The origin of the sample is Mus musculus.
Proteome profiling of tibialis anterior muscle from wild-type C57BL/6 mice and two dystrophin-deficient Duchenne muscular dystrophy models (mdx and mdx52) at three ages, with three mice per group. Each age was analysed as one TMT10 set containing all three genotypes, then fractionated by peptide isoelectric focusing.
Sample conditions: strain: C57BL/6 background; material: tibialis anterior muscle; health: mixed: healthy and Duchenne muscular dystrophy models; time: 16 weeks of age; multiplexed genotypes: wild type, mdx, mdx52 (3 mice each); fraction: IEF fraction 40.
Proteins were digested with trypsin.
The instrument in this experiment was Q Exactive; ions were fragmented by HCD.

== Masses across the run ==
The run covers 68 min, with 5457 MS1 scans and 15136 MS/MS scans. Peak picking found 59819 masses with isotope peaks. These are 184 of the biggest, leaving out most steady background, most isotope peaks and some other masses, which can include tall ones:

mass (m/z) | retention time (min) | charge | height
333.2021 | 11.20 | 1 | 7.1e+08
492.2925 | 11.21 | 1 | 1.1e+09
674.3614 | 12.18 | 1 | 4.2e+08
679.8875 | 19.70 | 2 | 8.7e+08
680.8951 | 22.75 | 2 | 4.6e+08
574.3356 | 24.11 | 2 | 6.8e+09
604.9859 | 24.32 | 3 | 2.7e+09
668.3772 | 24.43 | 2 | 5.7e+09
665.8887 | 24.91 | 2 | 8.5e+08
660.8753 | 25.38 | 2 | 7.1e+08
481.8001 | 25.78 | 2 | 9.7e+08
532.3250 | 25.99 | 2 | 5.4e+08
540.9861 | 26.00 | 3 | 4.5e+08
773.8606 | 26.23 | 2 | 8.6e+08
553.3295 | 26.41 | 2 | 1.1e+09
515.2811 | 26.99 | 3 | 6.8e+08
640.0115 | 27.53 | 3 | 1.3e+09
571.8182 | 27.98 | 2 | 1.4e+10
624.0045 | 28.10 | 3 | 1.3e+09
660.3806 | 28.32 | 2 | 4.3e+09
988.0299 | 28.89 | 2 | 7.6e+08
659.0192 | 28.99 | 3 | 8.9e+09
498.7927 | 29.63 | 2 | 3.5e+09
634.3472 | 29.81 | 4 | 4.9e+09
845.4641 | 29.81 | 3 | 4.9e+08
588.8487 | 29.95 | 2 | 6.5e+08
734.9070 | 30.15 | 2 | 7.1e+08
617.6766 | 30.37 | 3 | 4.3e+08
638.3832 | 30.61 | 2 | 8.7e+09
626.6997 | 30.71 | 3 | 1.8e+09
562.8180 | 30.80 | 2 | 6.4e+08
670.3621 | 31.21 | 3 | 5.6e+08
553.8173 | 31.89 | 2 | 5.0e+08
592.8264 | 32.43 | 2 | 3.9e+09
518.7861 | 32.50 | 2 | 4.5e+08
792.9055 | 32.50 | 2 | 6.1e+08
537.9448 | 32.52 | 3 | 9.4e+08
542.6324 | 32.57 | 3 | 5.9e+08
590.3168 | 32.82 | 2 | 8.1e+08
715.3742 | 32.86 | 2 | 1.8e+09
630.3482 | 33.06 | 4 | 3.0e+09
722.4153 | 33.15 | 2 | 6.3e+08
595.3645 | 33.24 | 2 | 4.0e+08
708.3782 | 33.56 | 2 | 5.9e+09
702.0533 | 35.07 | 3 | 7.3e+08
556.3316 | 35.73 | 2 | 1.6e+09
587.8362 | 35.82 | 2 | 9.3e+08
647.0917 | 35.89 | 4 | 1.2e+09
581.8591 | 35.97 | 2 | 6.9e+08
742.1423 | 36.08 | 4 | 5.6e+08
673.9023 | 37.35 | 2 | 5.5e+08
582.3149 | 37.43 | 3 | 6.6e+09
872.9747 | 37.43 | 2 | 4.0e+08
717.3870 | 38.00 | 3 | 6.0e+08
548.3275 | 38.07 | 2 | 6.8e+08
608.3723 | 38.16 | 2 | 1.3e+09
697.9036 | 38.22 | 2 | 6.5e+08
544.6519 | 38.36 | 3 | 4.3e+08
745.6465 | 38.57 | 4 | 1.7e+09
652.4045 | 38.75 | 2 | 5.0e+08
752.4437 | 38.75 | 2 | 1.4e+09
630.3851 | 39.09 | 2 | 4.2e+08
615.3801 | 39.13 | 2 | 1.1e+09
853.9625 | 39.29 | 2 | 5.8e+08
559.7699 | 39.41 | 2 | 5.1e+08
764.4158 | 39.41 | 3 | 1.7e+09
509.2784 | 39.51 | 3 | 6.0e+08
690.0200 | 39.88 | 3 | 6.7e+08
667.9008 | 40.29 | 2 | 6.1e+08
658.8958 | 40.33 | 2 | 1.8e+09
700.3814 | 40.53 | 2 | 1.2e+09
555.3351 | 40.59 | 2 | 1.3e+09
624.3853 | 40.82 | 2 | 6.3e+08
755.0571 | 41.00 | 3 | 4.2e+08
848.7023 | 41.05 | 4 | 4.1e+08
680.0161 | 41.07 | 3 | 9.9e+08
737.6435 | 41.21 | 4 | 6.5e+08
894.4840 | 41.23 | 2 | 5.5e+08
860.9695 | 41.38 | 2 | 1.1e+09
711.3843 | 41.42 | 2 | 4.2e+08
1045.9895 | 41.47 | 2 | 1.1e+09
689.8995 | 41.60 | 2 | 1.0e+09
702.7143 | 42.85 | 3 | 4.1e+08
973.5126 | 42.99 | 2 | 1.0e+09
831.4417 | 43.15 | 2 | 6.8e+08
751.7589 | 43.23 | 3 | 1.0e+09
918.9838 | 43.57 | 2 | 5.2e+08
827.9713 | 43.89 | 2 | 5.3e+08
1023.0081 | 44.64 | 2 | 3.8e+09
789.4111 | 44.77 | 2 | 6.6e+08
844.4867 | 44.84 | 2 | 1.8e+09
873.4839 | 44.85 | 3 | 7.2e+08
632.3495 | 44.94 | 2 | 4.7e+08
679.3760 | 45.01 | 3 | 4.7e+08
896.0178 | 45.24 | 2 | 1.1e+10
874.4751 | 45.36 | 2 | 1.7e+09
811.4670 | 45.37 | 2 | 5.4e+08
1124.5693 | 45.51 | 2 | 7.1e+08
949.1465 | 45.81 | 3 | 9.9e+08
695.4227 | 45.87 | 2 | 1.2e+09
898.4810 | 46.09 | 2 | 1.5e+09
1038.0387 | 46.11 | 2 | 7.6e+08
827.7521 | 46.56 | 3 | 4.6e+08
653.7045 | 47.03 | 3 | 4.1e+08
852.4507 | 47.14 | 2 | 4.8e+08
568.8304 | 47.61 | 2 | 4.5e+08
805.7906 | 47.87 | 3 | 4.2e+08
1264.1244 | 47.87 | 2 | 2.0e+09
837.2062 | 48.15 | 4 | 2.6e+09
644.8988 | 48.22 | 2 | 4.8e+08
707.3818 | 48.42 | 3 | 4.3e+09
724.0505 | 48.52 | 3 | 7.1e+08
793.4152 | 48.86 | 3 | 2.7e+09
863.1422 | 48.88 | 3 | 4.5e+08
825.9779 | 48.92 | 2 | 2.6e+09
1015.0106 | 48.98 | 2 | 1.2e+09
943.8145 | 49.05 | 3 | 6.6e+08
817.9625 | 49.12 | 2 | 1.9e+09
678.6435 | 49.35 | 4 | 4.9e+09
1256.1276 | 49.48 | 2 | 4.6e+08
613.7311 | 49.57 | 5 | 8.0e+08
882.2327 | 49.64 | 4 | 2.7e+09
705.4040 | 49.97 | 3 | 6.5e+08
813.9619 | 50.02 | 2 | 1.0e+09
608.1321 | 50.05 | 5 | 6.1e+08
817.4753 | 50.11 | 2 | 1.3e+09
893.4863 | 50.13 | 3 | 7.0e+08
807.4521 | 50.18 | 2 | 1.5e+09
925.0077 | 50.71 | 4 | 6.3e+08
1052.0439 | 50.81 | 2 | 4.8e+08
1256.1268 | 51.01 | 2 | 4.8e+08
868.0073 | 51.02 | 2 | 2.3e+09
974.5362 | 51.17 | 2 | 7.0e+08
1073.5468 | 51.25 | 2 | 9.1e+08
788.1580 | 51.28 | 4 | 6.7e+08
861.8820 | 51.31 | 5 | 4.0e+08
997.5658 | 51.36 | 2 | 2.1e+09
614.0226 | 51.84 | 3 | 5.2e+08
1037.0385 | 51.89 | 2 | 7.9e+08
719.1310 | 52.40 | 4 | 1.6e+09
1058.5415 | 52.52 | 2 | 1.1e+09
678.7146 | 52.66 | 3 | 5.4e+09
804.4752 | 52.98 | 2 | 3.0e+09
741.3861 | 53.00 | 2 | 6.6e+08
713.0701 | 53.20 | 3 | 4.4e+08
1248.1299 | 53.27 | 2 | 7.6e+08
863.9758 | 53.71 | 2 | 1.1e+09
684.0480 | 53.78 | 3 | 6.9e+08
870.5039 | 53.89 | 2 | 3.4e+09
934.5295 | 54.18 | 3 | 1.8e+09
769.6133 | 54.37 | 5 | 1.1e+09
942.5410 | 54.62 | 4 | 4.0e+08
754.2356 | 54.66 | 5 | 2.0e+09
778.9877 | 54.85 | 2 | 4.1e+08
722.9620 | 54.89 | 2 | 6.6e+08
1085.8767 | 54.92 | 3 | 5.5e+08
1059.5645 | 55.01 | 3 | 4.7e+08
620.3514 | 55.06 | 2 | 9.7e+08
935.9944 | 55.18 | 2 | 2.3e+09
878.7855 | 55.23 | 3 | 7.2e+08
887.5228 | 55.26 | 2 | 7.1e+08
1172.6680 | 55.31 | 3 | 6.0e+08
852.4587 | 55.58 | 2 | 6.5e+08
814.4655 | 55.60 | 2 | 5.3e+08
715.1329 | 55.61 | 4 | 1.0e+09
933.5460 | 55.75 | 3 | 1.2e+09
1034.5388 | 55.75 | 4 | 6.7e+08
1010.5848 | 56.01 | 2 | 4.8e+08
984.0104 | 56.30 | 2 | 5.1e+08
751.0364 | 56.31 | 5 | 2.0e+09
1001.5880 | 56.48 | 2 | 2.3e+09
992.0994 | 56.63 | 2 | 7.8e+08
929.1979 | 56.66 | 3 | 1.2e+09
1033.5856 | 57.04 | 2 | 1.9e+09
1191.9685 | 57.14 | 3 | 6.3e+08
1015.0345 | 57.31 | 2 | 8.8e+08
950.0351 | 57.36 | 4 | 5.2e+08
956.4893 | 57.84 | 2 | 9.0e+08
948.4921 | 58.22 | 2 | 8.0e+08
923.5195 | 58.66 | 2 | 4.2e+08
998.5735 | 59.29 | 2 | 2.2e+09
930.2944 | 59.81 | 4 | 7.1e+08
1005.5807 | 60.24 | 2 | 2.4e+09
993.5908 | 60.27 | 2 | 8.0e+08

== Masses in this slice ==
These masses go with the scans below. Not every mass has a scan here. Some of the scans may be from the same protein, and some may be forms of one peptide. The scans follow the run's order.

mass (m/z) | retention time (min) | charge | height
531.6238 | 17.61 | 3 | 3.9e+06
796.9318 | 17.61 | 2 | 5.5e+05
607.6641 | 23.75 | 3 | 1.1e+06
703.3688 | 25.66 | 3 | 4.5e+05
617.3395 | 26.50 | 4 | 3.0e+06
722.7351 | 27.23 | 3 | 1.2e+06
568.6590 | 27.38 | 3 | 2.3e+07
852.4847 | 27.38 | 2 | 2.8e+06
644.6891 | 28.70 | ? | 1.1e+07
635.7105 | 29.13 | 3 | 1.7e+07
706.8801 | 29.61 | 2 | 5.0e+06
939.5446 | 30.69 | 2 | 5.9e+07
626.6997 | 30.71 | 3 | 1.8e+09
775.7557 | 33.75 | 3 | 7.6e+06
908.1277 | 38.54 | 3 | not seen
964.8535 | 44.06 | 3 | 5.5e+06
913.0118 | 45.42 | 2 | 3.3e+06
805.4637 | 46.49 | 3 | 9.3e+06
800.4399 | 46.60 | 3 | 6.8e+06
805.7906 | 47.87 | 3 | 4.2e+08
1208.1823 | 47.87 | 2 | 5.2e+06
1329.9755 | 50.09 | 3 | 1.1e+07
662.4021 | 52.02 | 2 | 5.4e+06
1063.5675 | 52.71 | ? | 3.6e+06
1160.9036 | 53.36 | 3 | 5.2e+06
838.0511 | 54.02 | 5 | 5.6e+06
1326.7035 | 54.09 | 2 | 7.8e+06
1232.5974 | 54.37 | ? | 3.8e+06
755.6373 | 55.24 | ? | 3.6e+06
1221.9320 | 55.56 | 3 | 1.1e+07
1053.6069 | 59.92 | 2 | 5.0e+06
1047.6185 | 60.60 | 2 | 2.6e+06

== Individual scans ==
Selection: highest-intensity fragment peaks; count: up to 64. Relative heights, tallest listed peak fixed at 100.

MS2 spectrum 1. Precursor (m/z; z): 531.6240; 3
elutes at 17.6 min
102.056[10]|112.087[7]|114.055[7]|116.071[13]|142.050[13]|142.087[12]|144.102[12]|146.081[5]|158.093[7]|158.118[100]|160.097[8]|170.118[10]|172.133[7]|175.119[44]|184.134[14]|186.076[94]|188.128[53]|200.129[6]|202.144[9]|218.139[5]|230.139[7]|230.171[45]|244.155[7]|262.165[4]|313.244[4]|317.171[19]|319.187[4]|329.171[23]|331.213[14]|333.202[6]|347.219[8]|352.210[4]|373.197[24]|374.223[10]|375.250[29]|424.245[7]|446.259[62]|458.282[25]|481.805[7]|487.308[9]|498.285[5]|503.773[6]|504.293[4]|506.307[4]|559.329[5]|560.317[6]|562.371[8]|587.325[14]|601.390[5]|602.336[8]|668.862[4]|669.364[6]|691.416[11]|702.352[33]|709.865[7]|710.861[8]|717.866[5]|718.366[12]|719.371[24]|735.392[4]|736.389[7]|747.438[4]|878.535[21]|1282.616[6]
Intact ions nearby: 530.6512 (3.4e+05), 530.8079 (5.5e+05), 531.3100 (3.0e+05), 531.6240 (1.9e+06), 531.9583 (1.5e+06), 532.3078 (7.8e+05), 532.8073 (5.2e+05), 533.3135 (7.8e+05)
Labelled peaks: imm(E) 102.056 | imm(R-NH3) 112.087 | y1-NH3 158.093 | y1 175.119 | intact tag 230.171 | y3^2+ 331.213 | y5^2+ 446.259 | b1 458.282 | y6^2+ 503.773 | a2 559.329 | b2 587.325 | b3 702.352
Best match: (+229.16)-K(+100.02)EDTEK(+229.16)ER
Chance of being right: 0.90
Protein: Troponin I, fast skeletal muscle (Tnni2, P13412) (or a close relative)

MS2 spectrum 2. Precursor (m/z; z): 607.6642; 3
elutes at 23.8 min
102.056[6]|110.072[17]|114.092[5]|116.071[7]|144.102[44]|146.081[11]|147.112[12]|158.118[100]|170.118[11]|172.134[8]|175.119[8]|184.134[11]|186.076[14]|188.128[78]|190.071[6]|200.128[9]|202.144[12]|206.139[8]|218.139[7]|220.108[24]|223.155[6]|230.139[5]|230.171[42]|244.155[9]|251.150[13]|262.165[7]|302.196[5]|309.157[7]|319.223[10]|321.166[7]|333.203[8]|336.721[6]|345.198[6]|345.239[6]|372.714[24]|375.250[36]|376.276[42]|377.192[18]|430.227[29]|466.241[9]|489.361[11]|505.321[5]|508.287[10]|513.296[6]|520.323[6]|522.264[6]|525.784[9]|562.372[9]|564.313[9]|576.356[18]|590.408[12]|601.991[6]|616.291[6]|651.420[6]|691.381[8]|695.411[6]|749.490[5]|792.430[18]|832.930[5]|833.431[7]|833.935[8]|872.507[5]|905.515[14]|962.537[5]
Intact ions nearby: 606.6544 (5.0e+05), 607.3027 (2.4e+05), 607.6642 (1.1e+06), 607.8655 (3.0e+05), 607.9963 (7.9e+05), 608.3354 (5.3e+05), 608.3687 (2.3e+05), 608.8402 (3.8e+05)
Labelled peaks: imm(E) 102.056 | intact tag 230.171 | b5^2+ 372.714 | y1 376.276 | b6^2+ 430.227 | y2 489.361 | b3-NH3 513.296 | y3 590.408 | parent-NH3^3+ 601.991 | b9^2+ 616.291 | y6 962.537
Best match: (+229.16)-SGRVDDNEETIK(+229.16)
Chance of being right: 0.75
Protein: Adenylate kinase isoenzyme 1 (Ak1, Q9R0Y5), if the peptide is right

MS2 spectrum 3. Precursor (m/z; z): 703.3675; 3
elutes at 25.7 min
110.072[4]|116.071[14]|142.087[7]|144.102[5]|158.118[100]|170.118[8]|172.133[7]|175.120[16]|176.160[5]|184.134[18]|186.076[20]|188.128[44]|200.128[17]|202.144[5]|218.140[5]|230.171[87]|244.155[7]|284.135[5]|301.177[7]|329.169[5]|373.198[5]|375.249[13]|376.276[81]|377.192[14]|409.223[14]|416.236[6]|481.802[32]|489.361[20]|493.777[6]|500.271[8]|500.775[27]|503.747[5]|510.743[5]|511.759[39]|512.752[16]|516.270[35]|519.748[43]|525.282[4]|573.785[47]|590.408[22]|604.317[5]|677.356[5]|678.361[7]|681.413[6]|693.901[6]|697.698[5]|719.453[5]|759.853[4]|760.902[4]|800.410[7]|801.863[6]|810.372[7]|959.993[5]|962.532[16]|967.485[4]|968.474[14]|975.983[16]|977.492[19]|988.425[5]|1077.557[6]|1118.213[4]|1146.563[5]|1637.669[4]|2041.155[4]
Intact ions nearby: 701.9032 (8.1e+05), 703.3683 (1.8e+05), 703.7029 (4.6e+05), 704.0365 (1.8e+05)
Labelled peaks: intact tag 230.171 | y1 376.276 | b6^2+ 409.223 | b2 416.236 | y2 489.361 | b8^2+ 516.270 | b9^2+ 573.785 | y3 590.408 | b4 604.317 | parent-NH3^3+ 697.698 | y4 719.453 | b12^2+ 759.853 | b6-NH3 800.410 | b13-NH3^2+ 801.863 | b13^2+ 810.372 | y6 962.532 | y7 1077.557 | b9 1146.563
Best match: (+229.16)-GETSGRVDDNEETIK(+229.16)
Chance of being right: 0.99
Protein: Adenylate kinase isoenzyme 1 (Ak1, Q9R0Y5)

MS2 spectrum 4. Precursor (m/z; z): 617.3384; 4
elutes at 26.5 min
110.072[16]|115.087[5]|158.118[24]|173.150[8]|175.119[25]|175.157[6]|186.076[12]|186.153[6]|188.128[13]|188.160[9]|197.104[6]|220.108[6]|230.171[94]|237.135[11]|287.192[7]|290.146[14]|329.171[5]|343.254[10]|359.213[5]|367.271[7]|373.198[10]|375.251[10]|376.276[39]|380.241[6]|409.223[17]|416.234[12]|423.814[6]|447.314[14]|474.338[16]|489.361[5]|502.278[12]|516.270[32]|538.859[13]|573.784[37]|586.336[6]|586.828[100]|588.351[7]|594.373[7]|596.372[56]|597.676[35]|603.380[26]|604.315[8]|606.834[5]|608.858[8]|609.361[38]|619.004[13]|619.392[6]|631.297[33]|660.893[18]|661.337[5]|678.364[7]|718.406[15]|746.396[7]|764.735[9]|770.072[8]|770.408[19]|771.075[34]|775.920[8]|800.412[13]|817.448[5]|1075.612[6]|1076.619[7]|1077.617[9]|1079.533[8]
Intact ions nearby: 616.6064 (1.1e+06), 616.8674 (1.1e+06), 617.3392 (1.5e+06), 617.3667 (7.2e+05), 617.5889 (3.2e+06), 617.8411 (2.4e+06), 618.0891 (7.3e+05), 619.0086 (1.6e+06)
Against scan 3, the neutral mass is about 358.24 Da heavier. The peaks in common include that scan's b2, b4, b6^2+, b8^2+, b9^2+ and y1.
Labelled peaks: intact tag 230.171 | b1 287.192 | y2^2+ 367.271 | y1 376.276 | b6^2+ 409.223 | b2 416.234 | y3^2+ 423.814 | y4^2+ 474.338 | b8^2+ 516.270 | y5^2+ 538.859 | b9^2+ 573.784 | y6-H2O^2+ 594.373 | y6^2+ 603.380 | b4 604.315 | b10^2+ 631.297 | y7^2+ 660.893 | b5 661.337 | y8^2+ 718.406 | y9^2+ 775.920 | b6-NH3 800.412
Best match: (+229.16)-GETSGRVDDN(+0.98)EETIK(+229.16)K(+229.16)
Chance of being right: 0.99
Protein: Adenylate kinase isoenzyme 1 (Ak1, Q9R0Y5)

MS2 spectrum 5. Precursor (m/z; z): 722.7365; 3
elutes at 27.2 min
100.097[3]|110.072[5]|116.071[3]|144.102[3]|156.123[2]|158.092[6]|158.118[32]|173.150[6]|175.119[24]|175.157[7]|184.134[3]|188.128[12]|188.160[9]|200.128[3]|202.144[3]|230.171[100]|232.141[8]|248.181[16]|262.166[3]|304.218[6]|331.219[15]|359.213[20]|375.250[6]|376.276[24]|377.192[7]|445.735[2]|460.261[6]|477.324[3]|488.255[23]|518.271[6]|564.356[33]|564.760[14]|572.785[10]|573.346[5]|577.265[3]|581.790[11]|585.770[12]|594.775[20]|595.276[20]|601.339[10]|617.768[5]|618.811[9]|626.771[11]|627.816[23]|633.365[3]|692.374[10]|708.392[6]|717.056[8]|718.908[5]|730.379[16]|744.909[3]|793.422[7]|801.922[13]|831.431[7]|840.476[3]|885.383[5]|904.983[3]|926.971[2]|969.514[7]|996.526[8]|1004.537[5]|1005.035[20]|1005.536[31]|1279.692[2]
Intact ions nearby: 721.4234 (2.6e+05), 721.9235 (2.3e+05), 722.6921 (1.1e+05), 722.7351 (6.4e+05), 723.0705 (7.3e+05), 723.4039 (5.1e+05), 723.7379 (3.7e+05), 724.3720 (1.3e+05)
Labelled peaks: intact tag 230.171 | a1 331.219 | b1 359.213 | y1 376.276 | a2 460.261 | y2 477.324 | b2 488.255 | y3 564.356 | a3 573.346 | b3 601.339 | parent-NH3^3+ 717.056 | y9^2+ 718.908 | b4 730.379 | y5 793.422 | b10^2+ 801.922 | b5 831.431
Best match: (+229.16)-EELETANK(+229.16)NDSTK(+229.16)
Chance of being right: 0.99
Protein: DNA topoisomerase 2-beta (Top2b, Q64511)

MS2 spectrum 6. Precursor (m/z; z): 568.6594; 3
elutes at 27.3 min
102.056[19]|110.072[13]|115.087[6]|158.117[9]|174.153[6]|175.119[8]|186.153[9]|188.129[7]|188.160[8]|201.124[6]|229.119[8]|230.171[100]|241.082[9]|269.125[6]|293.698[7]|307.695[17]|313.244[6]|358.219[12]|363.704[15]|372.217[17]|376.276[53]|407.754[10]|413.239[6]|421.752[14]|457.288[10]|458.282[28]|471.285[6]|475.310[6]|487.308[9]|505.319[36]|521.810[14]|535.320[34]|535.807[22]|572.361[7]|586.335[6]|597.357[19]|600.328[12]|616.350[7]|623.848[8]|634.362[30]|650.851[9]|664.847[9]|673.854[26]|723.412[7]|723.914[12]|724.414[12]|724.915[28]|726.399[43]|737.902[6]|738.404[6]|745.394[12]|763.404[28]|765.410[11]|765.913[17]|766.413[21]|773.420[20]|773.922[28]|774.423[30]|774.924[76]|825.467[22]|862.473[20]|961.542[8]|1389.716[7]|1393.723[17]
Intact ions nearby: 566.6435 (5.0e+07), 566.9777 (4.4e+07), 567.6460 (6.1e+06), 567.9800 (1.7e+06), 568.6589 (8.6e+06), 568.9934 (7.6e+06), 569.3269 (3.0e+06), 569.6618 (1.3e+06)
Labelled peaks: imm(E) 102.056 | EV-CO internal 201.124 | EV internal 229.119 | intact tag 230.171 | b2^2+ 307.695 | b3-NH3^2+ 363.704 | b3^2+ 372.217 | y1 376.276 | b4-NH3^2+ 413.239 | b4^2+ 421.752 | b1 458.282 | b5^2+ 471.285 | y2-H2O 487.308 | y2 505.319 | b6^2+ 535.807 | b2-NH3 597.357 | b7^2+ 600.328 | y3-H2O 616.350 | y8^2+ 623.848 | y3 634.362 | b8^2+ 664.847 | b3-NH3 726.399 | y4-H2O 745.394 | y4 763.404 | b4-NH3 825.467 | y5 862.473 | y6 961.542
Best match: (+229.16)-K(+100.02)REVVEEEK(+229.16)
Chance of being right: 0.90
Protein: Myosin-binding protein C, fast-type (Mybpc2, Q5XKE0)

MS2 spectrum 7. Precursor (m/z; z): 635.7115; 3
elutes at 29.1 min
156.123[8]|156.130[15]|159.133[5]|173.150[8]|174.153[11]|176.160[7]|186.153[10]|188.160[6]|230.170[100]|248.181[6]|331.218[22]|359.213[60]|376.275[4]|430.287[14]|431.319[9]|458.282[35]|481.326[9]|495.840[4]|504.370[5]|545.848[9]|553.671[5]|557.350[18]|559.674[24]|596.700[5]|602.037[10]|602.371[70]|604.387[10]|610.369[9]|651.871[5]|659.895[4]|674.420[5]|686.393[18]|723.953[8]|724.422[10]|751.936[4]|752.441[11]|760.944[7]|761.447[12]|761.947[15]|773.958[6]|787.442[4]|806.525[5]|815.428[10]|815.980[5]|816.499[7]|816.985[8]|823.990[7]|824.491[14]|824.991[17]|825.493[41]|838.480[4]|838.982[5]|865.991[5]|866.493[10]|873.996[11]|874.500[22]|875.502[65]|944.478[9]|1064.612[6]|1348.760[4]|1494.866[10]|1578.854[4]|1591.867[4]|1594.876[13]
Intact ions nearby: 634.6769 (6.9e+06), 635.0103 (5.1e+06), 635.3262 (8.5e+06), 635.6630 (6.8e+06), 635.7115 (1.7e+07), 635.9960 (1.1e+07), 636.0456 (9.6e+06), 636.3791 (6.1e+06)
Labelled peaks: intact tag 230.170 | a1 331.218 | b1 359.213 | y1 376.275 | a2 430.287 | b2 458.282 | y3^2+ 481.326 | y4^2+ 545.848 | b3 557.350 | y2 604.387 | y5^2+ 610.369 | b4 686.393 | y7^2+ 724.422 | y8^2+ 773.958 | a5 787.442 | b5 815.428 | b6 944.478
Best match: (+229.16)-EVVEEEK(+229.16)K(+100.02)K(+229.16)
Chance of being right: 0.90
Protein: Myosin-binding protein C, fast-type (Mybpc2, Q5XKE0)

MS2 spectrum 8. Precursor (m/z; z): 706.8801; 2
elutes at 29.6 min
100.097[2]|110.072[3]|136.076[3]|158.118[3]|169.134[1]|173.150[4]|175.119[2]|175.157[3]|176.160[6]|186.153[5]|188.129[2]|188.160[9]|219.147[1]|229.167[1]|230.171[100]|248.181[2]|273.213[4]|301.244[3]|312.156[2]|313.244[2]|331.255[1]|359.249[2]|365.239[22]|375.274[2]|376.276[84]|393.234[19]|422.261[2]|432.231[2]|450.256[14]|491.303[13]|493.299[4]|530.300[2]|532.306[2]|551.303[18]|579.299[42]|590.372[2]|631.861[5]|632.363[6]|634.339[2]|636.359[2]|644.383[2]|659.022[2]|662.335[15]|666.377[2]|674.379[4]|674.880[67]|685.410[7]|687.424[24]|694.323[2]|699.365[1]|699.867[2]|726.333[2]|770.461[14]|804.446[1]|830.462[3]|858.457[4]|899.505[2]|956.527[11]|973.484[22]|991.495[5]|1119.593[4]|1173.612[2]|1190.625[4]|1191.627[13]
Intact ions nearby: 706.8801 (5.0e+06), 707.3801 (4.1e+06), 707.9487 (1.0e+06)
Labelled peaks: imm(Y) 136.076 | intact tag 230.171 | PVD internal 312.156 | y1-NH3 359.249 | a1 365.239 | y1 376.276 | b1 393.234 | a2 422.261 | b2 450.256 | y2 491.303 | a3 551.303 | b3 579.299 | y3 590.372 | b4-CH4SO 662.335 | parent-CH4SO^2+ 674.880 | y4 687.424 | b4 726.333 | y5-CH4SO 770.461 | b6-CH4SO 858.457 | y6-CH4SO 899.505 | y7-CH4SO 956.527 | b7-CH4SO 973.484
Best match: (+229.16)-YGEM(+15.99)PVDK(+229.16)
Chance of being right: 0.99
Protein: Scaffold protein ILK (Ilk, O55222)

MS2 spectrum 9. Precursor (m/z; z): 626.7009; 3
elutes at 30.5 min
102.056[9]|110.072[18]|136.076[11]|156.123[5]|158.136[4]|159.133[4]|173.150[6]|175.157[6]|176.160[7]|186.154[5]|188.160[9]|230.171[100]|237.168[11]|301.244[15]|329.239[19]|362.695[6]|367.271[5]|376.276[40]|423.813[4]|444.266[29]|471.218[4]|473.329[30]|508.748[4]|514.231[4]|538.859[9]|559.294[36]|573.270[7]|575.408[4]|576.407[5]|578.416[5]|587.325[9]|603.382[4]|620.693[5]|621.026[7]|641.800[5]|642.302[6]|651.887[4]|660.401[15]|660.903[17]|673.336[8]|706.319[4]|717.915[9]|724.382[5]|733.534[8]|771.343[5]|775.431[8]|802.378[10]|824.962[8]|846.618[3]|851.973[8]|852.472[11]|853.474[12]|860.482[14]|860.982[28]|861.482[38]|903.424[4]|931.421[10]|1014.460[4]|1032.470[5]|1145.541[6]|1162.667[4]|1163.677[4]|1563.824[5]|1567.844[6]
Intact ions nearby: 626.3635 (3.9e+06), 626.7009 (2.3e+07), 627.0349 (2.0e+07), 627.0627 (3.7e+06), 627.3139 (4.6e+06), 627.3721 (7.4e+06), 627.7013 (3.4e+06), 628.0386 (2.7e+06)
Against scan 4, this peptide measures about 588.24 Da lighter. Recurring here: scan 4's y1, y2^2+, y3^2+, y5^2+ and y6^2+.
Labelled peaks: imm(E) 102.056 | intact tag 230.171 | a1 301.244 | b1 329.239 | y2^2+ 367.271 | y1 376.276 | y3^2+ 423.813 | b2 444.266 | y5^2+ 538.859 | b3 559.294 | y6^2+ 603.382 | parent-H2O^3+ 620.693 | parent-NH3^3+ 621.026 | y7-NH3^2+ 651.887 | y7^2+ 660.401 | y7^2+ iso1 660.903 | b4 673.336 | y8^2+ 717.915 | y2 733.534 | y9^2+ 775.431 | b5 802.378 | y3 846.618 | a6 903.424 | b6 931.421 | b7-H2O 1014.460 | b7 1032.470
Best match: (+229.16)-VDDNEETIK(+229.16)K(+229.16)
Chance of being right: 0.99
Protein: Adenylate kinase isoenzyme 1 (Ak1, Q9R0Y5)

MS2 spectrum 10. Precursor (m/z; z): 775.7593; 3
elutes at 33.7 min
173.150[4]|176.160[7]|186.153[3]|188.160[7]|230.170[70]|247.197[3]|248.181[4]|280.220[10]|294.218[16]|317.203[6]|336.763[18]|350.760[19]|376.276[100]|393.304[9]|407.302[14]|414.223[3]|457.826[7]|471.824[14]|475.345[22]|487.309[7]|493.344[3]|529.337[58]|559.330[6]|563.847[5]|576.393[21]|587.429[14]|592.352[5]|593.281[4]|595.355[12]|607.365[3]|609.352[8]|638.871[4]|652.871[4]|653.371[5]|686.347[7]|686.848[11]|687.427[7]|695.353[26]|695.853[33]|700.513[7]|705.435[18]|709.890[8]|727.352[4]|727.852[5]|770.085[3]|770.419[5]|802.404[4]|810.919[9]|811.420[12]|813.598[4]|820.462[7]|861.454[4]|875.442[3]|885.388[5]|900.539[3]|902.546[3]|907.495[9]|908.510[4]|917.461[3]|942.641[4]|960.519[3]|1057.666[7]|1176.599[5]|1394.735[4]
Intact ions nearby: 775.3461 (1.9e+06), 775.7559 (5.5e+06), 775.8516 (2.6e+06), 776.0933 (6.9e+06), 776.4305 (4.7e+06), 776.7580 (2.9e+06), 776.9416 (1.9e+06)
Labelled peaks: intact tag 230.170 | b1^2+ 294.218 | b2^2+ 350.760 | y1 376.276 | b3^2+ 407.302 | b4^2+ 471.824 | y2 475.345 | b5^2+ 529.337 | y3 576.393 | b1 587.429 | b6^2+ 609.352 | b7^2+ 652.871 | b7^2+ iso1 653.371 | y4-H2O 687.427 | b2 700.513 | y4 705.435 | b8^2+ 709.890 | parent-NH3^3+ 770.085 | parent-NH3^3+ iso1 770.419 | b10-NH3^2+ 802.404 | b10^2+ 810.919 | b10^2+ iso1 811.420 | b3 813.598 | y5 820.462 | b11^2+ 875.442 | y6 907.495 | b4 942.641 | b5 1057.666
Best match: (+229.16)-K(+229.16)IIEDC(+57.02)SNSDETVK(+229.16)
Chance of being right: 0.99
Protein: Ubiquitin carboxyl-terminal hydrolase 9X (Usp9x, P70398)
Likely co-fragmented peptide: (+229.16)-SLESTNVTDK(+229.16)/2 at m/z 776.43, with b3 559.330 | y3 592.352 | b6 861.454 | b7 960.519 | b9 1176.599

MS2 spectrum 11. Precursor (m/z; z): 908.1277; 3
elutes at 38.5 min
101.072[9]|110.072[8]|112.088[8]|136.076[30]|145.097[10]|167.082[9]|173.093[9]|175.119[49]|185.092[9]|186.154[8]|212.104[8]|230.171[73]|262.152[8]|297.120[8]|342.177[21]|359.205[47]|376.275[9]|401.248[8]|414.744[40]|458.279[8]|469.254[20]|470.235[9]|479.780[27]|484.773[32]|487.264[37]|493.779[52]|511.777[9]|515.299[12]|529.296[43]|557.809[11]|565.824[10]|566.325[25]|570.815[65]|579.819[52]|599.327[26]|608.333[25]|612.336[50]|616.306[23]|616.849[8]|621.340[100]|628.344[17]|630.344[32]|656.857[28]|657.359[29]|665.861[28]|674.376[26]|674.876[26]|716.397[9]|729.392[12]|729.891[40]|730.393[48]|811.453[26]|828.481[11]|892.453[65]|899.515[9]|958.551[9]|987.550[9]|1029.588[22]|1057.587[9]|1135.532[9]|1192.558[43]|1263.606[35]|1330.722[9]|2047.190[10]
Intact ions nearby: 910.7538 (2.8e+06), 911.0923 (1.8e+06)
Labelled peaks: imm(Q) 101.072 | imm(R-NH3) 112.088 | imm(Y) 136.076 | AT-CO internal 145.097 | PS-H2O internal 167.082 | AT internal 173.093 | y1 175.119 | PS internal 185.092 | intact tag 230.171 | y2 262.152 | y3-NH3 342.177 | y3 359.205 | b5^2+ 414.744 | y4-H2O 469.254 | y4-NH3 470.235 | b7-H2O^2+ 484.773 | y4 487.264 | b7^2+ 493.779 | b8^2+ 529.296 | b9-H2O^2+ 570.815 | b9^2+ 579.819 | y5 616.306 | b10-H2O^2+ 621.340 | b10^2+ 630.344 | b11-H2O^2+ 656.857 | b11-H2O^2+ iso1 657.359 | b11^2+ 665.861 | y6 729.392 | b12^2+ 729.891 | b12^2+ iso1 730.393 | b5-NH3 811.453 | b5 828.481 | y7 892.453 | b6 899.515 | a8 1029.588 | b8 1057.587 | y10 1135.532 | y11 1192.558 | y12 1263.606 | b11 1330.722
Best match: (+229.16)-LREAEASATTAQAGGADYLEQPSR isolated at M+1
Chance of being right: 0.99
Protein: Ubiquitin carboxyl-terminal hydrolase 25 (Usp25, P57080)

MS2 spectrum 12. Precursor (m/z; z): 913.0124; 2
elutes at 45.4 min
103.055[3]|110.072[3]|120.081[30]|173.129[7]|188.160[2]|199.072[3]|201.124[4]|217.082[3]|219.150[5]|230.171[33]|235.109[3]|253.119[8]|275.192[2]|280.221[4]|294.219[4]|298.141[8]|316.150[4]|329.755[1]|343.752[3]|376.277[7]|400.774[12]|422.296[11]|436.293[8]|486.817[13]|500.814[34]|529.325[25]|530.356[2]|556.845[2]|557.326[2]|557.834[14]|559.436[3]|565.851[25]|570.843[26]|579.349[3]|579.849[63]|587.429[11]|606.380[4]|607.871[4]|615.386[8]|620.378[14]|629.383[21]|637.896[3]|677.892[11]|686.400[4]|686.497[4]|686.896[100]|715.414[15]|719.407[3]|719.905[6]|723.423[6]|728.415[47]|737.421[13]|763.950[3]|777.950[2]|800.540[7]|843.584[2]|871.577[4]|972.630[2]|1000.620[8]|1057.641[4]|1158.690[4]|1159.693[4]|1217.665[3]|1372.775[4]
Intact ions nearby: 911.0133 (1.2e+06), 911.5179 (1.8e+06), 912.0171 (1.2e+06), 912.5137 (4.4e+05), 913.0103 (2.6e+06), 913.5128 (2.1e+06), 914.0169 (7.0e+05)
Labelled peaks: imm(F) 120.081 | TV-CO internal 173.129 | DT-H2O internal 199.072 | TV internal 201.124 | DT internal 217.082 | intact tag 230.171 | y2-H2O 235.109 | y2 253.119 | TVD-H2O internal 298.141 | TVD internal 316.150 | b6^2+ 529.325 | a1 559.436 | b7-H2O^2+ 570.843 | b7^2+ 579.849 | b1 587.429 | b8-H2O^2+ 620.378 | b8^2+ 629.383 | b9-H2O^2+ 677.892 | b2 686.497 | b9^2+ 686.896 | b10-H2O^2+ 728.415 | b10^2+ 737.421 | b11-H2O^2+ 777.950 | b3 800.540 | a4 843.584 | b4 871.577 | a5 972.630 | b5 1000.620 | b6 1057.641 | b7 1158.690 | b7 iso1 1159.693 | b9 1372.775
Best match: (+229.16)-K(+229.16)VNAEGTVDTVFS
Chance of being right: 0.99
Protein: Adenylate kinase isoenzyme 1 (Ak1, Q9R0Y5)

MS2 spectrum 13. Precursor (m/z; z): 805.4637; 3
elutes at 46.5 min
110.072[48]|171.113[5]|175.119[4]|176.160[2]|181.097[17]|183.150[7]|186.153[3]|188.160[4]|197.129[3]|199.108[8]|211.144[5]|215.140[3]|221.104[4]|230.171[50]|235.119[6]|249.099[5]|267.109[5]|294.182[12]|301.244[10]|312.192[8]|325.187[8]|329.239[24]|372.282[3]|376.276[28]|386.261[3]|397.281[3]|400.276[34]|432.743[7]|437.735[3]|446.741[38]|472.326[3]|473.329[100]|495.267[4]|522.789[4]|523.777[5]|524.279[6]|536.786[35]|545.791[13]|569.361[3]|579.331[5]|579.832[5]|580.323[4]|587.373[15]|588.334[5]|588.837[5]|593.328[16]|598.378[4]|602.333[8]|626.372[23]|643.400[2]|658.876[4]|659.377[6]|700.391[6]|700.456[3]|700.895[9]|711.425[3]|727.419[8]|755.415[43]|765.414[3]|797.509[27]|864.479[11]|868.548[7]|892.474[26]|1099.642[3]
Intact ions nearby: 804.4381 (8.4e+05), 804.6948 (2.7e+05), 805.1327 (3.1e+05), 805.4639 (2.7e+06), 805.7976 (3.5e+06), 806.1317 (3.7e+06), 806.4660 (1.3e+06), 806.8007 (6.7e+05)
Labelled peaks: imm(H) 110.072 | PT-CO internal 171.113 | PT-H2O internal 181.097 | PL-CO internal 183.150 | TL-H2O internal 197.129 | PT internal 199.108 | PL internal 211.144 | TL internal 215.140 | intact tag 230.171 | HP internal 235.119 | EH-H2O internal 249.099 | EH internal 267.109 | PTL-H2O internal 294.182 | a1 301.244 | PTL internal 312.192 | PLN internal 325.187 | b1 329.239 | a2 372.282 | y1 376.276 | b2 400.276 | b6-H2O^2+ 437.735 | b6^2+ 446.741 | y2 473.329 | b7^2+ 495.267 | b8-H2O^2+ 536.786 | b8^2+ 545.791 | y3-H2O 569.361 | y3 587.373 | b9-H2O^2+ 593.328 | a4 598.378 | b9^2+ 602.333 | b4 626.372 | b10^2+ 658.876 | b11-H2O^2+ 700.391 | y4 700.456 | b11-H2O^2+ iso1 700.895 | a5 727.419 | b5 755.415 | y5 797.509 | a6 864.479 | y6 868.548 | b6 892.474
Best match: (+229.16)-VAPEEHPTLLTEAPLNPK(+229.16)
Chance of being right: 0.99
Protein: Actin, alpha skeletal muscle (Acta1, P68134) (or a close relative)

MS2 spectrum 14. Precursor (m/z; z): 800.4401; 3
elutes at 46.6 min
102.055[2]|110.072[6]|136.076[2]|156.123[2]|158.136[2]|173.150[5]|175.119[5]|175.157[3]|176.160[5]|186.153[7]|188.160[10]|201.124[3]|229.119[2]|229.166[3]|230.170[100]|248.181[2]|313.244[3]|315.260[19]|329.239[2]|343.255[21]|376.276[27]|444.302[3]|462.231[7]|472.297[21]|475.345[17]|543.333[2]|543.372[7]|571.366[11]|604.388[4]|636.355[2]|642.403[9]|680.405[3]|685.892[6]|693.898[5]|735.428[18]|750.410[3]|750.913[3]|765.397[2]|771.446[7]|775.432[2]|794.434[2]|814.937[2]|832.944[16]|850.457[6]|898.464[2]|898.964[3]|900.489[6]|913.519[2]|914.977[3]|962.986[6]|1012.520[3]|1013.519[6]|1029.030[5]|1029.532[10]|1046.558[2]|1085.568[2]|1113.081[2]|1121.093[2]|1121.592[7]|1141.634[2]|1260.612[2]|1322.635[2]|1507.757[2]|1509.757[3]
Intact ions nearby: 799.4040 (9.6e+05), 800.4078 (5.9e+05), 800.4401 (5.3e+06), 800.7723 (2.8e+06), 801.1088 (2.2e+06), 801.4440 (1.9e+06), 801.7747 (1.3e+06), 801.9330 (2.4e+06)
Labelled peaks: none made
Best match: no reliable match

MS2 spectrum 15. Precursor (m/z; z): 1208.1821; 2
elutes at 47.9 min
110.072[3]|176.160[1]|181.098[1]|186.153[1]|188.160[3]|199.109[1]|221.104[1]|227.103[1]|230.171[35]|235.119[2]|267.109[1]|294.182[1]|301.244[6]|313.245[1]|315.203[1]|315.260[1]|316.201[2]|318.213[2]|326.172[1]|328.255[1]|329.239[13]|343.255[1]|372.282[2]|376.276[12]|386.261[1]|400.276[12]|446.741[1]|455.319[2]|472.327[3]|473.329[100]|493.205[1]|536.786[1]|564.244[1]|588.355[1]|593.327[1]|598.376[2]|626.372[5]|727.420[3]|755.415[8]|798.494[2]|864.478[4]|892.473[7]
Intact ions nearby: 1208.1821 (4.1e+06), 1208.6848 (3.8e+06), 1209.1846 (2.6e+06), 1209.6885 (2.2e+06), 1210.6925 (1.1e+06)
Against scan 13, the neutral mass is about 0.98 Da heavier. Recurring here: that scan's b1, b2, b4, b5, b6, y1 and y2. Moved by the same mass: scan 13's y3 to 588.355, y5 to 798.494.
Labelled peaks: imm(H) 110.072 | PT-H2O internal 181.098 | PT internal 199.109 | PE internal 227.103 | intact tag 230.171 | HP internal 235.119 | EH internal 267.109 | a1 301.244 | PLN(+0.98) internal 326.172 | b1 329.239 | a2 372.282 | y1 376.276 | b2 400.276 | y2-H2O 455.319 | y2 473.329 | PEEH internal 493.205 | y3 588.355 | b9-H2O^2+ 593.327 | a4 598.376 | b4 626.372 | a5 727.420 | b5 755.415 | y5 798.494 | a6 864.478 | b6 892.473
Best match: (+229.16)-VAPEEHPTLLTEAPLN(+0.98)PK(+229.16)
Chance of being right: 0.99
Protein: Actin, alpha skeletal muscle (Acta1, P68134) (or a close relative)

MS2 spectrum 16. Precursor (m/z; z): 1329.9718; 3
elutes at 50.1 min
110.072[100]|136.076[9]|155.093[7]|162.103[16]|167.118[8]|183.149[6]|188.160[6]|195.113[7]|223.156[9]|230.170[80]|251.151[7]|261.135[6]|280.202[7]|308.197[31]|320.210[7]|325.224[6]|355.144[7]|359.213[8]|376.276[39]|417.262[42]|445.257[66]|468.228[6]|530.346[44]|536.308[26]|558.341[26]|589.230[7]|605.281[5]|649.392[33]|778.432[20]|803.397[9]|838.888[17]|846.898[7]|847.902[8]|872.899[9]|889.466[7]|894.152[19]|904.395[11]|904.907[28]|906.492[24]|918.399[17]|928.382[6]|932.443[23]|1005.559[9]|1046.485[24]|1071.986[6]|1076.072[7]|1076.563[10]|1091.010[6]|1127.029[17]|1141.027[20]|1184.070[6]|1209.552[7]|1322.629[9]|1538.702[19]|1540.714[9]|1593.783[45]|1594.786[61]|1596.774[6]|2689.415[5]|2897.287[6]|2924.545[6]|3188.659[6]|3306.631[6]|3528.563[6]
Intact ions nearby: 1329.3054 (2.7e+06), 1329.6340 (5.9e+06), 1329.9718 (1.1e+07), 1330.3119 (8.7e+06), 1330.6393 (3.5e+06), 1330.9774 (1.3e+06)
Labelled peaks: imm(H) 110.072 | imm(Y) 136.076 | PP-CO internal 167.118 | PP internal 195.113 | LH-CO internal 223.156 | intact tag 230.170 | LH internal 251.151 | PPL internal 308.197 | C(+57.02)PP internal 355.144 | b1 359.213 | y1 376.276 | PPLH internal 445.257 | C(+57.02)PPL internal 468.228 | y2 536.308 | PPLHI internal 558.341 | PGSMSE internal 589.230 | b7^2+ 605.281 | y3 649.392 | y4 778.432 | b4 803.397 | y5-NH3 889.466 | y5 906.492 | b12^2+ 918.399 | b5 932.443 | y6 1005.559 | b6 1046.485 | b15^2+ 1071.986 | y17^2+ 1076.072 | b7 1209.552 | b8 1322.629 | b10 1538.702 | b24^2+ 1540.714 | y12 1593.783 | y12 iso1 1594.786
Best match: (+229.16)-ESEK(+100.02)ENYLSEHC(+57.02)PPLHIPGSMSEVQELC(+57.02)K(+229.16) isolated at M+2
Chance of being right: 0.90
Protein: Troponin I, fast skeletal muscle (Tnni2, P13412)

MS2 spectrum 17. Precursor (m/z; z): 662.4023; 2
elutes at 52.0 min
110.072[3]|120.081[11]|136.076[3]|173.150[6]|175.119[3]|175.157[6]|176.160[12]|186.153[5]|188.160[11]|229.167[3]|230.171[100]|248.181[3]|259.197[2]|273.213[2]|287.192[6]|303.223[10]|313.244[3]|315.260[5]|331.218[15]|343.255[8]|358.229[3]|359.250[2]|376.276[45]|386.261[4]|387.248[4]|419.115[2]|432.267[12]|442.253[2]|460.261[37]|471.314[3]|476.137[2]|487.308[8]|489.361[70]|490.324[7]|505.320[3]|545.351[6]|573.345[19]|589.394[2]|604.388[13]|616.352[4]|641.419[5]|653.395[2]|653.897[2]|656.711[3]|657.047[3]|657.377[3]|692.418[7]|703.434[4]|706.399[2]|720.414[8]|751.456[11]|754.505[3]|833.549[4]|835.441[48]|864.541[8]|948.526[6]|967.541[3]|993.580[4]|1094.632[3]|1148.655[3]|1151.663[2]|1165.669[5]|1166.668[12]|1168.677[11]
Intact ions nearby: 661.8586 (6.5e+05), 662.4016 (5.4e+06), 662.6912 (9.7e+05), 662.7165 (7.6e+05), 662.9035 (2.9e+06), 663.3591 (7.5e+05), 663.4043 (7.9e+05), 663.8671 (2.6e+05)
Labelled peaks: imm(F) 120.081 | intact tag 230.171 | a1 303.223 | b1 331.218 | y1-NH3 359.250 | y1 376.276 | a2 432.267 | b2-H2O 442.253 | b2 460.261 | y2 489.361 | a3 545.351 | b3 573.345 | y3 604.388 | parent-H2O^2+ 653.395 | parent-H2O^2+ iso1 653.897 | a4 692.418 | b4 720.414 | y4 751.456 | b5 835.441 | y5 864.541 | b6 948.526 | y6 993.580
Best match: (+229.16)-TELFDLK(+229.16)
Chance of being right: 0.99
Protein: Homeobox protein cut-like 1 (Cux1, P53564)

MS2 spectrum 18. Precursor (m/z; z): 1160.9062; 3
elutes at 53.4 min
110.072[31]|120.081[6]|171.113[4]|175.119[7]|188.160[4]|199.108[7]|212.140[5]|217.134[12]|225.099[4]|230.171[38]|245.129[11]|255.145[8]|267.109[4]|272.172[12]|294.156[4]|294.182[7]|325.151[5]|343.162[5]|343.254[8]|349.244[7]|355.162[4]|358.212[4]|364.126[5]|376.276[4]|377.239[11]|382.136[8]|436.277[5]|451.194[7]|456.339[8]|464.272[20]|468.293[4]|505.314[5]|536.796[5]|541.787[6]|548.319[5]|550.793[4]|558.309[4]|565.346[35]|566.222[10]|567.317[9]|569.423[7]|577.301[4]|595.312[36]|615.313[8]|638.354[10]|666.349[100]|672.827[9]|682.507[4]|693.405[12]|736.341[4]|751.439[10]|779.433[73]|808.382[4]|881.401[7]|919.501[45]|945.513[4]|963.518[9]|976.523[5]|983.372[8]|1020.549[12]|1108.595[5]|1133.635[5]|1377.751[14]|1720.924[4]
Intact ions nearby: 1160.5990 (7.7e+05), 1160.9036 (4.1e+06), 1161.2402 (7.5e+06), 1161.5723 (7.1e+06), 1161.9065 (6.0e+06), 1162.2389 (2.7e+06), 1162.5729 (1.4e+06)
Labelled peaks: imm(H) 110.072 | imm(F) 120.081 | PT-CO internal 171.113 | y1 175.119 | PT internal 199.108 | PF-CO internal 217.134 | SH internal 225.099 | intact tag 230.171 | PF internal 245.129 | y2-NH3 255.145 | HE internal 267.109 | y2 272.172 | PPV internal 294.182 | PTGS internal 343.162 | a1 349.244 | PEQ internal 355.162 | PFL internal 358.212 | HED-H2O internal 364.126 | b1 377.239 | HED internal 382.136 | a2 436.277 | PSHE internal 451.194 | b2 464.272 | y4 468.293 | b8-H2O^2+ 541.787 | y5-NH3 548.319 | b8^2+ 550.793 | y10-H2O^2+ 558.309 | y5 565.346 | PSHED internal 566.222 | y10^2+ 567.317 | b3-H2O 577.301 | b3 595.312 | b9^2+ 615.313 | a4 638.354 | b4 666.349 | b10^2+ 672.827 | y6 693.405 | a5 751.439 | b5 779.433 | b15^2+ 881.401 | y8 919.501 | b7-H2O 945.513 | b7 963.518 | y9 1020.549 | y10 1133.635 | y12 1377.751
Best match: (+229.16)-FSMAIPSHEDSGSGEPTGSPFLTPEQPPVPR
Chance of being right: 0.99
Protein: PGC-1 and ERR-induced regulator in muscle protein 1 (Perm1, Q149B8)

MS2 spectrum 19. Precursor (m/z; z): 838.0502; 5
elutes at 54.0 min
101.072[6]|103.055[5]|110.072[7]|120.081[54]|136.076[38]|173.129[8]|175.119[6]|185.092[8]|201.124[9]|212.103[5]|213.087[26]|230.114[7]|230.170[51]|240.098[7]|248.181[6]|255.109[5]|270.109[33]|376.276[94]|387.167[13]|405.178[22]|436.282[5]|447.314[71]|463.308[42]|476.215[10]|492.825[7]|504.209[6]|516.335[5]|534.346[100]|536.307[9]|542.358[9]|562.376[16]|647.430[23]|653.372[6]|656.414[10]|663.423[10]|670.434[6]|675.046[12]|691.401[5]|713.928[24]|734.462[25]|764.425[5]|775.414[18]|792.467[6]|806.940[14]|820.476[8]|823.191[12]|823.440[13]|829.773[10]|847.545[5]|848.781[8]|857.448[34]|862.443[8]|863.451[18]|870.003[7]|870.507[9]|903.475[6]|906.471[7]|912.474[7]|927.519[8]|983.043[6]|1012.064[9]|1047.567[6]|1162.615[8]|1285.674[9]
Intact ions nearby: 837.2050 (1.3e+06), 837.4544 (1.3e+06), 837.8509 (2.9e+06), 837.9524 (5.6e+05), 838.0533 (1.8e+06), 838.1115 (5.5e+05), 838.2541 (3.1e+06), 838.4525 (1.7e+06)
Labelled peaks: imm(H) 110.072 | imm(F) 120.081 | imm(Y) 136.076 | LS-CO internal 173.129 | PD-CO internal 185.092 | LS internal 201.124 | PD internal 213.087 | intact tag 230.170 | PDG internal 270.109 | y1 376.276 | b3^2+ 436.282 | y2 447.314 | b4^2+ 492.825 | PDGYA internal 504.209 | y3-H2O 516.335 | y3 534.346 | b5^2+ 542.358 | y4 647.430 | b7^2+ 656.414 | b13^3+ 675.046 | b8^2+ 713.928 | y5 734.462 | b16^3+ 775.414 | b17^3+ 829.773 | y6 847.545 | b18^3+ 863.451 | b19^3+ 912.474 | b13^2+ 1012.064 | b16^2+ 1162.615 | b18-H2O^2+ 1285.674
Best match: (+229.16)-FHK(+229.16)LVIDDVRPEDEGDYTFVPDGYALSLSAK(+229.16) isolated at M+2
Chance of being right: 0.99
Protein: Myosin-binding protein C, fast-type (Mybpc2, Q5XKE0)

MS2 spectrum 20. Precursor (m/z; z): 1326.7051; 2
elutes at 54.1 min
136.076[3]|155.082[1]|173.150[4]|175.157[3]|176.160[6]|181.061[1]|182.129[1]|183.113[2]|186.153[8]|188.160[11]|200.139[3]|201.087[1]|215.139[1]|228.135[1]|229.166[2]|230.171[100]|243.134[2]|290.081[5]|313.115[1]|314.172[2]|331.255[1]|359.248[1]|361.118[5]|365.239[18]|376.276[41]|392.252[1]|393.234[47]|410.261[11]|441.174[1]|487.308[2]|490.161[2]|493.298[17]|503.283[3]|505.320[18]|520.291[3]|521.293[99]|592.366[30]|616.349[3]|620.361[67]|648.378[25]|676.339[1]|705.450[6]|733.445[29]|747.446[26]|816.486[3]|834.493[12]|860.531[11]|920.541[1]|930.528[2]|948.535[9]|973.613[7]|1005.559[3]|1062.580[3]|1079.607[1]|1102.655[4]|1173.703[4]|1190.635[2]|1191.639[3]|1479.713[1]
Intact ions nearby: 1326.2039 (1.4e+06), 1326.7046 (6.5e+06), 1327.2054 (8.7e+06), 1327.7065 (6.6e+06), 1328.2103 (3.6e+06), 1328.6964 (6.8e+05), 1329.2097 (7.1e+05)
Labelled peaks: imm(Y) 136.076 | QV-CO internal 200.139 | EA internal 201.087 | IT internal 215.139 | QV internal 228.135 | intact tag 230.171 | EL internal 243.134 | C(+57.02)E internal 290.081 | AEL internal 314.172 | y1-NH3 359.248 | C(+57.02)EA internal 361.118 | a1 365.239 | y1 376.276 | b1 393.234 | y2-H2O 487.308 | C(+57.02)EAE internal 490.161 | a2 493.298 | b2-H2O 503.283 | y2 505.320 | b2 521.293 | a3 592.366 | b3 620.361 | y3 648.378 | a4 705.450 | b4 733.445 | y4 747.446 | b5-H2O 816.486 | b5 834.493 | y5 860.531 | a6 920.541 | b6-H2O 930.528 | b6 948.535 | y6 973.613 | b7 1005.559 | b8 1062.580 | y7 1102.655 | y8 1173.703 | b9 1190.635 | b9 iso1 1191.639 | b11 1479.713
Best match: (+229.16)-YQVITNGGQC(+57.02)EAELIVE(+14.02)EK(+229.16)
Chance of being right: 0.90
Protein: Myosin-binding protein C, fast-type (Mybpc2, Q5XKE0)

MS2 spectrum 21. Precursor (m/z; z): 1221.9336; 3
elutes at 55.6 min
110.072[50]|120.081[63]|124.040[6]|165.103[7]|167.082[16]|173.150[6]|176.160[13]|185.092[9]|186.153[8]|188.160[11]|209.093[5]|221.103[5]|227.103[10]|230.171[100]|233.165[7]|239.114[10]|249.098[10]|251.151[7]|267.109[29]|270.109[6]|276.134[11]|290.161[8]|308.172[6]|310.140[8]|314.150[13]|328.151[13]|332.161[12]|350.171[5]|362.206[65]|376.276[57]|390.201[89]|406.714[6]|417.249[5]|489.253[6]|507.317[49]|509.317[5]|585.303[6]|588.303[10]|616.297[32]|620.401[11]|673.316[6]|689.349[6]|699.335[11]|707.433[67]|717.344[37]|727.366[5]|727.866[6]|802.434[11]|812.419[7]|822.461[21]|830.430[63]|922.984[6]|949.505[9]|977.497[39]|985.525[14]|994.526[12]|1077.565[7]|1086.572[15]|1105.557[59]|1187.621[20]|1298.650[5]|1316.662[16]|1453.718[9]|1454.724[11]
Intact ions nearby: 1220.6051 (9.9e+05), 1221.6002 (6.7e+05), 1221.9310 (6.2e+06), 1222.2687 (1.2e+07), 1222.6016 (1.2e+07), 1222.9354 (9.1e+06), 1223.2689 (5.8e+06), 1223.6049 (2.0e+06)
Labelled peaks: imm(H) 110.072 | imm(F) 120.081 | PS-H2O internal 167.082 | PS internal 185.092 | PE-H2O internal 209.093 | PE internal 227.103 | intact tag 230.171 | HE-CO internal 239.114 | HE-H2O internal 249.098 | IH internal 251.151 | HE internal 267.109 | FQ internal 276.134 | GIH internal 308.172 | PET-H2O internal 310.140 | PSF-H2O internal 314.150 | PET internal 328.151 | PSF internal 332.161 | a1 362.206 | y1 376.276 | b1 390.201 | y2 507.317 | y8-H2O^2+ 585.303 | a3 588.303 | b3 616.297 | y3 620.401 | a4 689.349 | b4-H2O 699.335 | y4 707.433 | b4 717.344 | y10^2+ 727.366 | y10^2+ iso1 727.866 | a5 802.434 | y12^2+ 812.419 | y5 822.461 | b5 830.430 | a6 949.505 | b6 977.497 | y6 985.525 | a7 1077.565 | y7 1086.572 | b7 1105.557 | y8 1187.621 | y9-H2O 1298.650 | y9 1316.662 | y10 1453.718 | y10 iso1 1454.724
Best match: (+229.16)-C(+57.02)PETLFQPSFIGM(+15.99)ESAGIHETTYN(+0.98)SIMK(+229.16)
Chance of being right: 0.85
Other possibilities: (+229.16)-C(+57.02)PETLFQP(+15.99)SFIGMESAGIHETTYN(+0.98)SIMK(+229.16), probability 0.15
The site of the modification is ambiguous.
Protein: Actin, alpha skeletal muscle (Acta1, P68134) (or a close relative)

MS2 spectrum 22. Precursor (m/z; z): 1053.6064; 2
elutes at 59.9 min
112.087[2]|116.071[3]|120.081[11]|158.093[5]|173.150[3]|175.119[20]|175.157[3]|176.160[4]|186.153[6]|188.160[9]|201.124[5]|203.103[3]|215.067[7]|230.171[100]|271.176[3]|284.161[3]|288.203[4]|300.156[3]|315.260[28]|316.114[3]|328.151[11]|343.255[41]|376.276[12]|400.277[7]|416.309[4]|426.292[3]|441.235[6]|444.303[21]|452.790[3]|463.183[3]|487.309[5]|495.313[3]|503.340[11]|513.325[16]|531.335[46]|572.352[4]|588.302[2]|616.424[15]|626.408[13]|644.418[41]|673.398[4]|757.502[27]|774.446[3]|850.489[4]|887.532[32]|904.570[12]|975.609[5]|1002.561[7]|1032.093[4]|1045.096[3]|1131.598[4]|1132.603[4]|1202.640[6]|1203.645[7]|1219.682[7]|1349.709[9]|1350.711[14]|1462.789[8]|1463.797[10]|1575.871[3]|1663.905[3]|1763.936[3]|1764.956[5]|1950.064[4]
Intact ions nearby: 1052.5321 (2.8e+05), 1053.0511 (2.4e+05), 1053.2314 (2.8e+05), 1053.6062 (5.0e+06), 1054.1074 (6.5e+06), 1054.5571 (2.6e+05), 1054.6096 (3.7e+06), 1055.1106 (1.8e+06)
Labelled peaks: imm(R-NH3) 112.087 | imm(F) 120.081 | y1-NH3 158.093 | y1 175.119 | SI internal 201.124 | TT internal 203.103 | intact tag 230.171 | y2-NH3 271.176 | y2 288.203 | a1 315.260 | AED internal 316.114 | b1 343.255 | a2 416.309 | b2-H2O 426.292 | b2 444.303 | FAED internal 463.183 | a3 503.340 | b3-H2O 513.325 | b3 531.335 | y5 572.352 | a4 616.424 | b4-H2O 626.408 | b4 644.418 | y6 673.398 | b5 757.502 | y7 774.446 | y8 887.532 | b6 904.570 | b7 975.609 | y9 1002.561 | parent-NH3^2+ 1045.096 | y10 1131.598 | y10 iso1 1132.603 | y11 1202.640 | y11 iso1 1203.645 | b9 1219.682 | y12 1349.709 | y13 1462.789 | y13 iso1 1463.797 | y14 1575.871
Best match: (+229.16)-LTSIIFAEDITTGQVLR
Chance of being right: 0.99
Protein: Nuclear pore membrane glycoprotein 210 (Nup210, Q9QY81)

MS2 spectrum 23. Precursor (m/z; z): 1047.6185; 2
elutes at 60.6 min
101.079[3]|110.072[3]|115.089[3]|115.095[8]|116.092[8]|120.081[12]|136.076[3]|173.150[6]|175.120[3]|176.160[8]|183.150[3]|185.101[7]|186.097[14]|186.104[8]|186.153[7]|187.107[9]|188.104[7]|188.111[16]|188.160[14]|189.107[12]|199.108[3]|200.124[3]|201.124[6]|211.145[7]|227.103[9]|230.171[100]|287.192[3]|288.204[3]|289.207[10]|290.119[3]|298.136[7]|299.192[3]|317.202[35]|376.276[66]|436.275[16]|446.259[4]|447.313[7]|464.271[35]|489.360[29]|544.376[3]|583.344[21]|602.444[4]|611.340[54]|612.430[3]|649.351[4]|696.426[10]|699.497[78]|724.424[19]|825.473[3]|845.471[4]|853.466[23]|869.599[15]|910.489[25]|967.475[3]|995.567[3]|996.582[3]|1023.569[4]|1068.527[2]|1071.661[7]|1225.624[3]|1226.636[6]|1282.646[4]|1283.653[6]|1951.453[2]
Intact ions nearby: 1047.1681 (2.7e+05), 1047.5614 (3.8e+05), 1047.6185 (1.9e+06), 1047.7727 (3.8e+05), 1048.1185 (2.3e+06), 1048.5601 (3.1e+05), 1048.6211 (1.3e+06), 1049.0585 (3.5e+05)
Labelled peaks: imm(F) 120.081 | IP-CO internal 183.150 | IS internal 201.124 | IP internal 211.145 | intact tag 230.171 | a1 289.207 | b1 317.202 | y1 376.276 | a2 436.275 | b2-H2O 446.259 | b2 464.271 | y2 489.360 | a3 583.344 | y3 602.444 | b3 611.340 | a4 696.426 | y4 699.497 | b4 724.424 | a5 825.473 | b5 853.466 | y6 869.599 | b6 910.489 | b7 1023.569 | y8 1071.661 | b9 1225.624 | b10 1282.646
Best match: (+229.16)-SFFIEGISDGIPLLK(+229.16)
Chance of being right: 0.99
Protein: Neurobeachin like 1 (Nbeal1, E9PYP2)

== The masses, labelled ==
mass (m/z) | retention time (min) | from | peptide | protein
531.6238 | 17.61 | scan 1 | (+229.16)-K(+100.02)EDTEK(+229.16)ER | Tnni2 (or a close relative)
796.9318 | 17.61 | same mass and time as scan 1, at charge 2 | (+229.16)-K(+100.02)EDTEK(+229.16)ER | Tnni2 (or a close relative)
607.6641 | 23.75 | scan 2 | (+229.16)-SGRVDDNEETIK(+229.16) (uncertain) | Ak1, if the peptide is right
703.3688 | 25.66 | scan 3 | (+229.16)-GETSGRVDDNEETIK(+229.16) | Ak1
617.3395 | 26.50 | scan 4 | (+229.16)-GETSGRVDDN(+0.98)EETIK(+229.16)K(+229.16) | Ak1
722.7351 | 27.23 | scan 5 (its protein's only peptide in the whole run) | (+229.16)-EELETANK(+229.16)NDSTK(+229.16) | Top2b (rests on one peptide)
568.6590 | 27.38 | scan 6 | (+229.16)-K(+100.02)REVVEEEK(+229.16) | Mybpc2
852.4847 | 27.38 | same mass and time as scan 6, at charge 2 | (+229.16)-K(+100.02)REVVEEEK(+229.16) | Mybpc2
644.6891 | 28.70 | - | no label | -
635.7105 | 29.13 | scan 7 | (+229.16)-EVVEEEK(+229.16)K(+100.02)K(+229.16) | Mybpc2
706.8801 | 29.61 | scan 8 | (+229.16)-YGEM(+15.99)PVDK(+229.16) | Ilk
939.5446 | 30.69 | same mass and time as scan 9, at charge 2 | (+229.16)-VDDNEETIK(+229.16)K(+229.16) | Ak1
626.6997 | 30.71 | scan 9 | (+229.16)-VDDNEETIK(+229.16)K(+229.16) | Ak1
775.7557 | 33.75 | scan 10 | (+229.16)-K(+229.16)IIEDC(+57.02)SNSDETVK(+229.16) | Usp9x
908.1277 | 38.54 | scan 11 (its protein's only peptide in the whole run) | (+229.16)-LREAEASATTAQAGGADYLEQPSR isolated at M+1 | Usp25 (rests on one peptide)
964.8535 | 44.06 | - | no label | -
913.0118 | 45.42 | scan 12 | (+229.16)-K(+229.16)VNAEGTVDTVFS | Ak1
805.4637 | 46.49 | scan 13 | (+229.16)-VAPEEHPTLLTEAPLNPK(+229.16) | Acta1 (or a close relative)
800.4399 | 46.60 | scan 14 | no label | -
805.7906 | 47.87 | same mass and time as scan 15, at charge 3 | (+229.16)-VAPEEHPTLLTEAPLN(+0.98)PK(+229.16) | Acta1 (or a close relative)
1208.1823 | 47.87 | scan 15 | (+229.16)-VAPEEHPTLLTEAPLN(+0.98)PK(+229.16) | Acta1 (or a close relative)
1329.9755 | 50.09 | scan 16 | (+229.16)-ESEK(+100.02)ENYLSEHC(+57.02)PPLHIPGSMSEVQELC(+57.02)K(+229.16) isolated at M+2 | Tnni2
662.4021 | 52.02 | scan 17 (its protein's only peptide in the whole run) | (+229.16)-TELFDLK(+229.16) | Cux1 (rests on one peptide)
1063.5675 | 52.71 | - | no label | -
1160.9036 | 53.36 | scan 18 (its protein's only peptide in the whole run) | (+229.16)-FSMAIPSHEDSGSGEPTGSPFLTPEQPPVPR | Perm1 (rests on one peptide)
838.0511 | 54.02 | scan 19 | (+229.16)-FHK(+229.16)LVIDDVRPEDEGDYTFVPDGYALSLSAK(+229.16) isolated at M+2 | Mybpc2
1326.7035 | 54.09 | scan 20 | (+229.16)-YQVITNGGQC(+57.02)EAELIVE(+14.02)EK(+229.16) | Mybpc2
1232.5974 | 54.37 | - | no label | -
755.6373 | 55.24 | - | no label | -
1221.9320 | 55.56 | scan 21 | (+229.16)-C(+57.02)PETLFQPSFIGM(+15.99)ESAGIHETTYN(+0.98)SIMK(+229.16) (site uncertain) | Acta1 (or a close relative)
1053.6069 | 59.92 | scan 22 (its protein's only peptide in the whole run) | (+229.16)-LTSIIFAEDITTGQVLR | Nup210 (rests on one peptide)
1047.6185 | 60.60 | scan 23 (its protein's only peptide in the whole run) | (+229.16)-SFFIEGISDGIPLLK(+229.16) | Nbeal1 (rests on one peptide)

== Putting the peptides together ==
- Scans 1 and 16: 2 peptides of Troponin I, fast skeletal muscle (Tnni2, P13412). These scans cover residues 38-66 and 146-153 of its 182 residues. 1 of the peptides could also come from a close relative.
- Scans 3, 4, 9 and 12: 4 peptides of Adenylate kinase isoenzyme 1 (Ak1, Q9R0Y5). These scans cover residues 133-148 and 172-184 of its 194 residues. Scan 2 may belong here too.
- Scans 6, 7, 19 and 20: 4 peptides of Myosin-binding protein C, fast-type (Mybpc2, Q5XKE0). These scans cover residues 186-196, 414-432 and 487-517 of its 1136 residues.
- Scans 13, 15 and 21: 2 peptides of Actin, alpha skeletal muscle (Acta1, P68134). These scans cover residues 98-115 and 259-286 of its 377 residues. Each could also come from a close relative.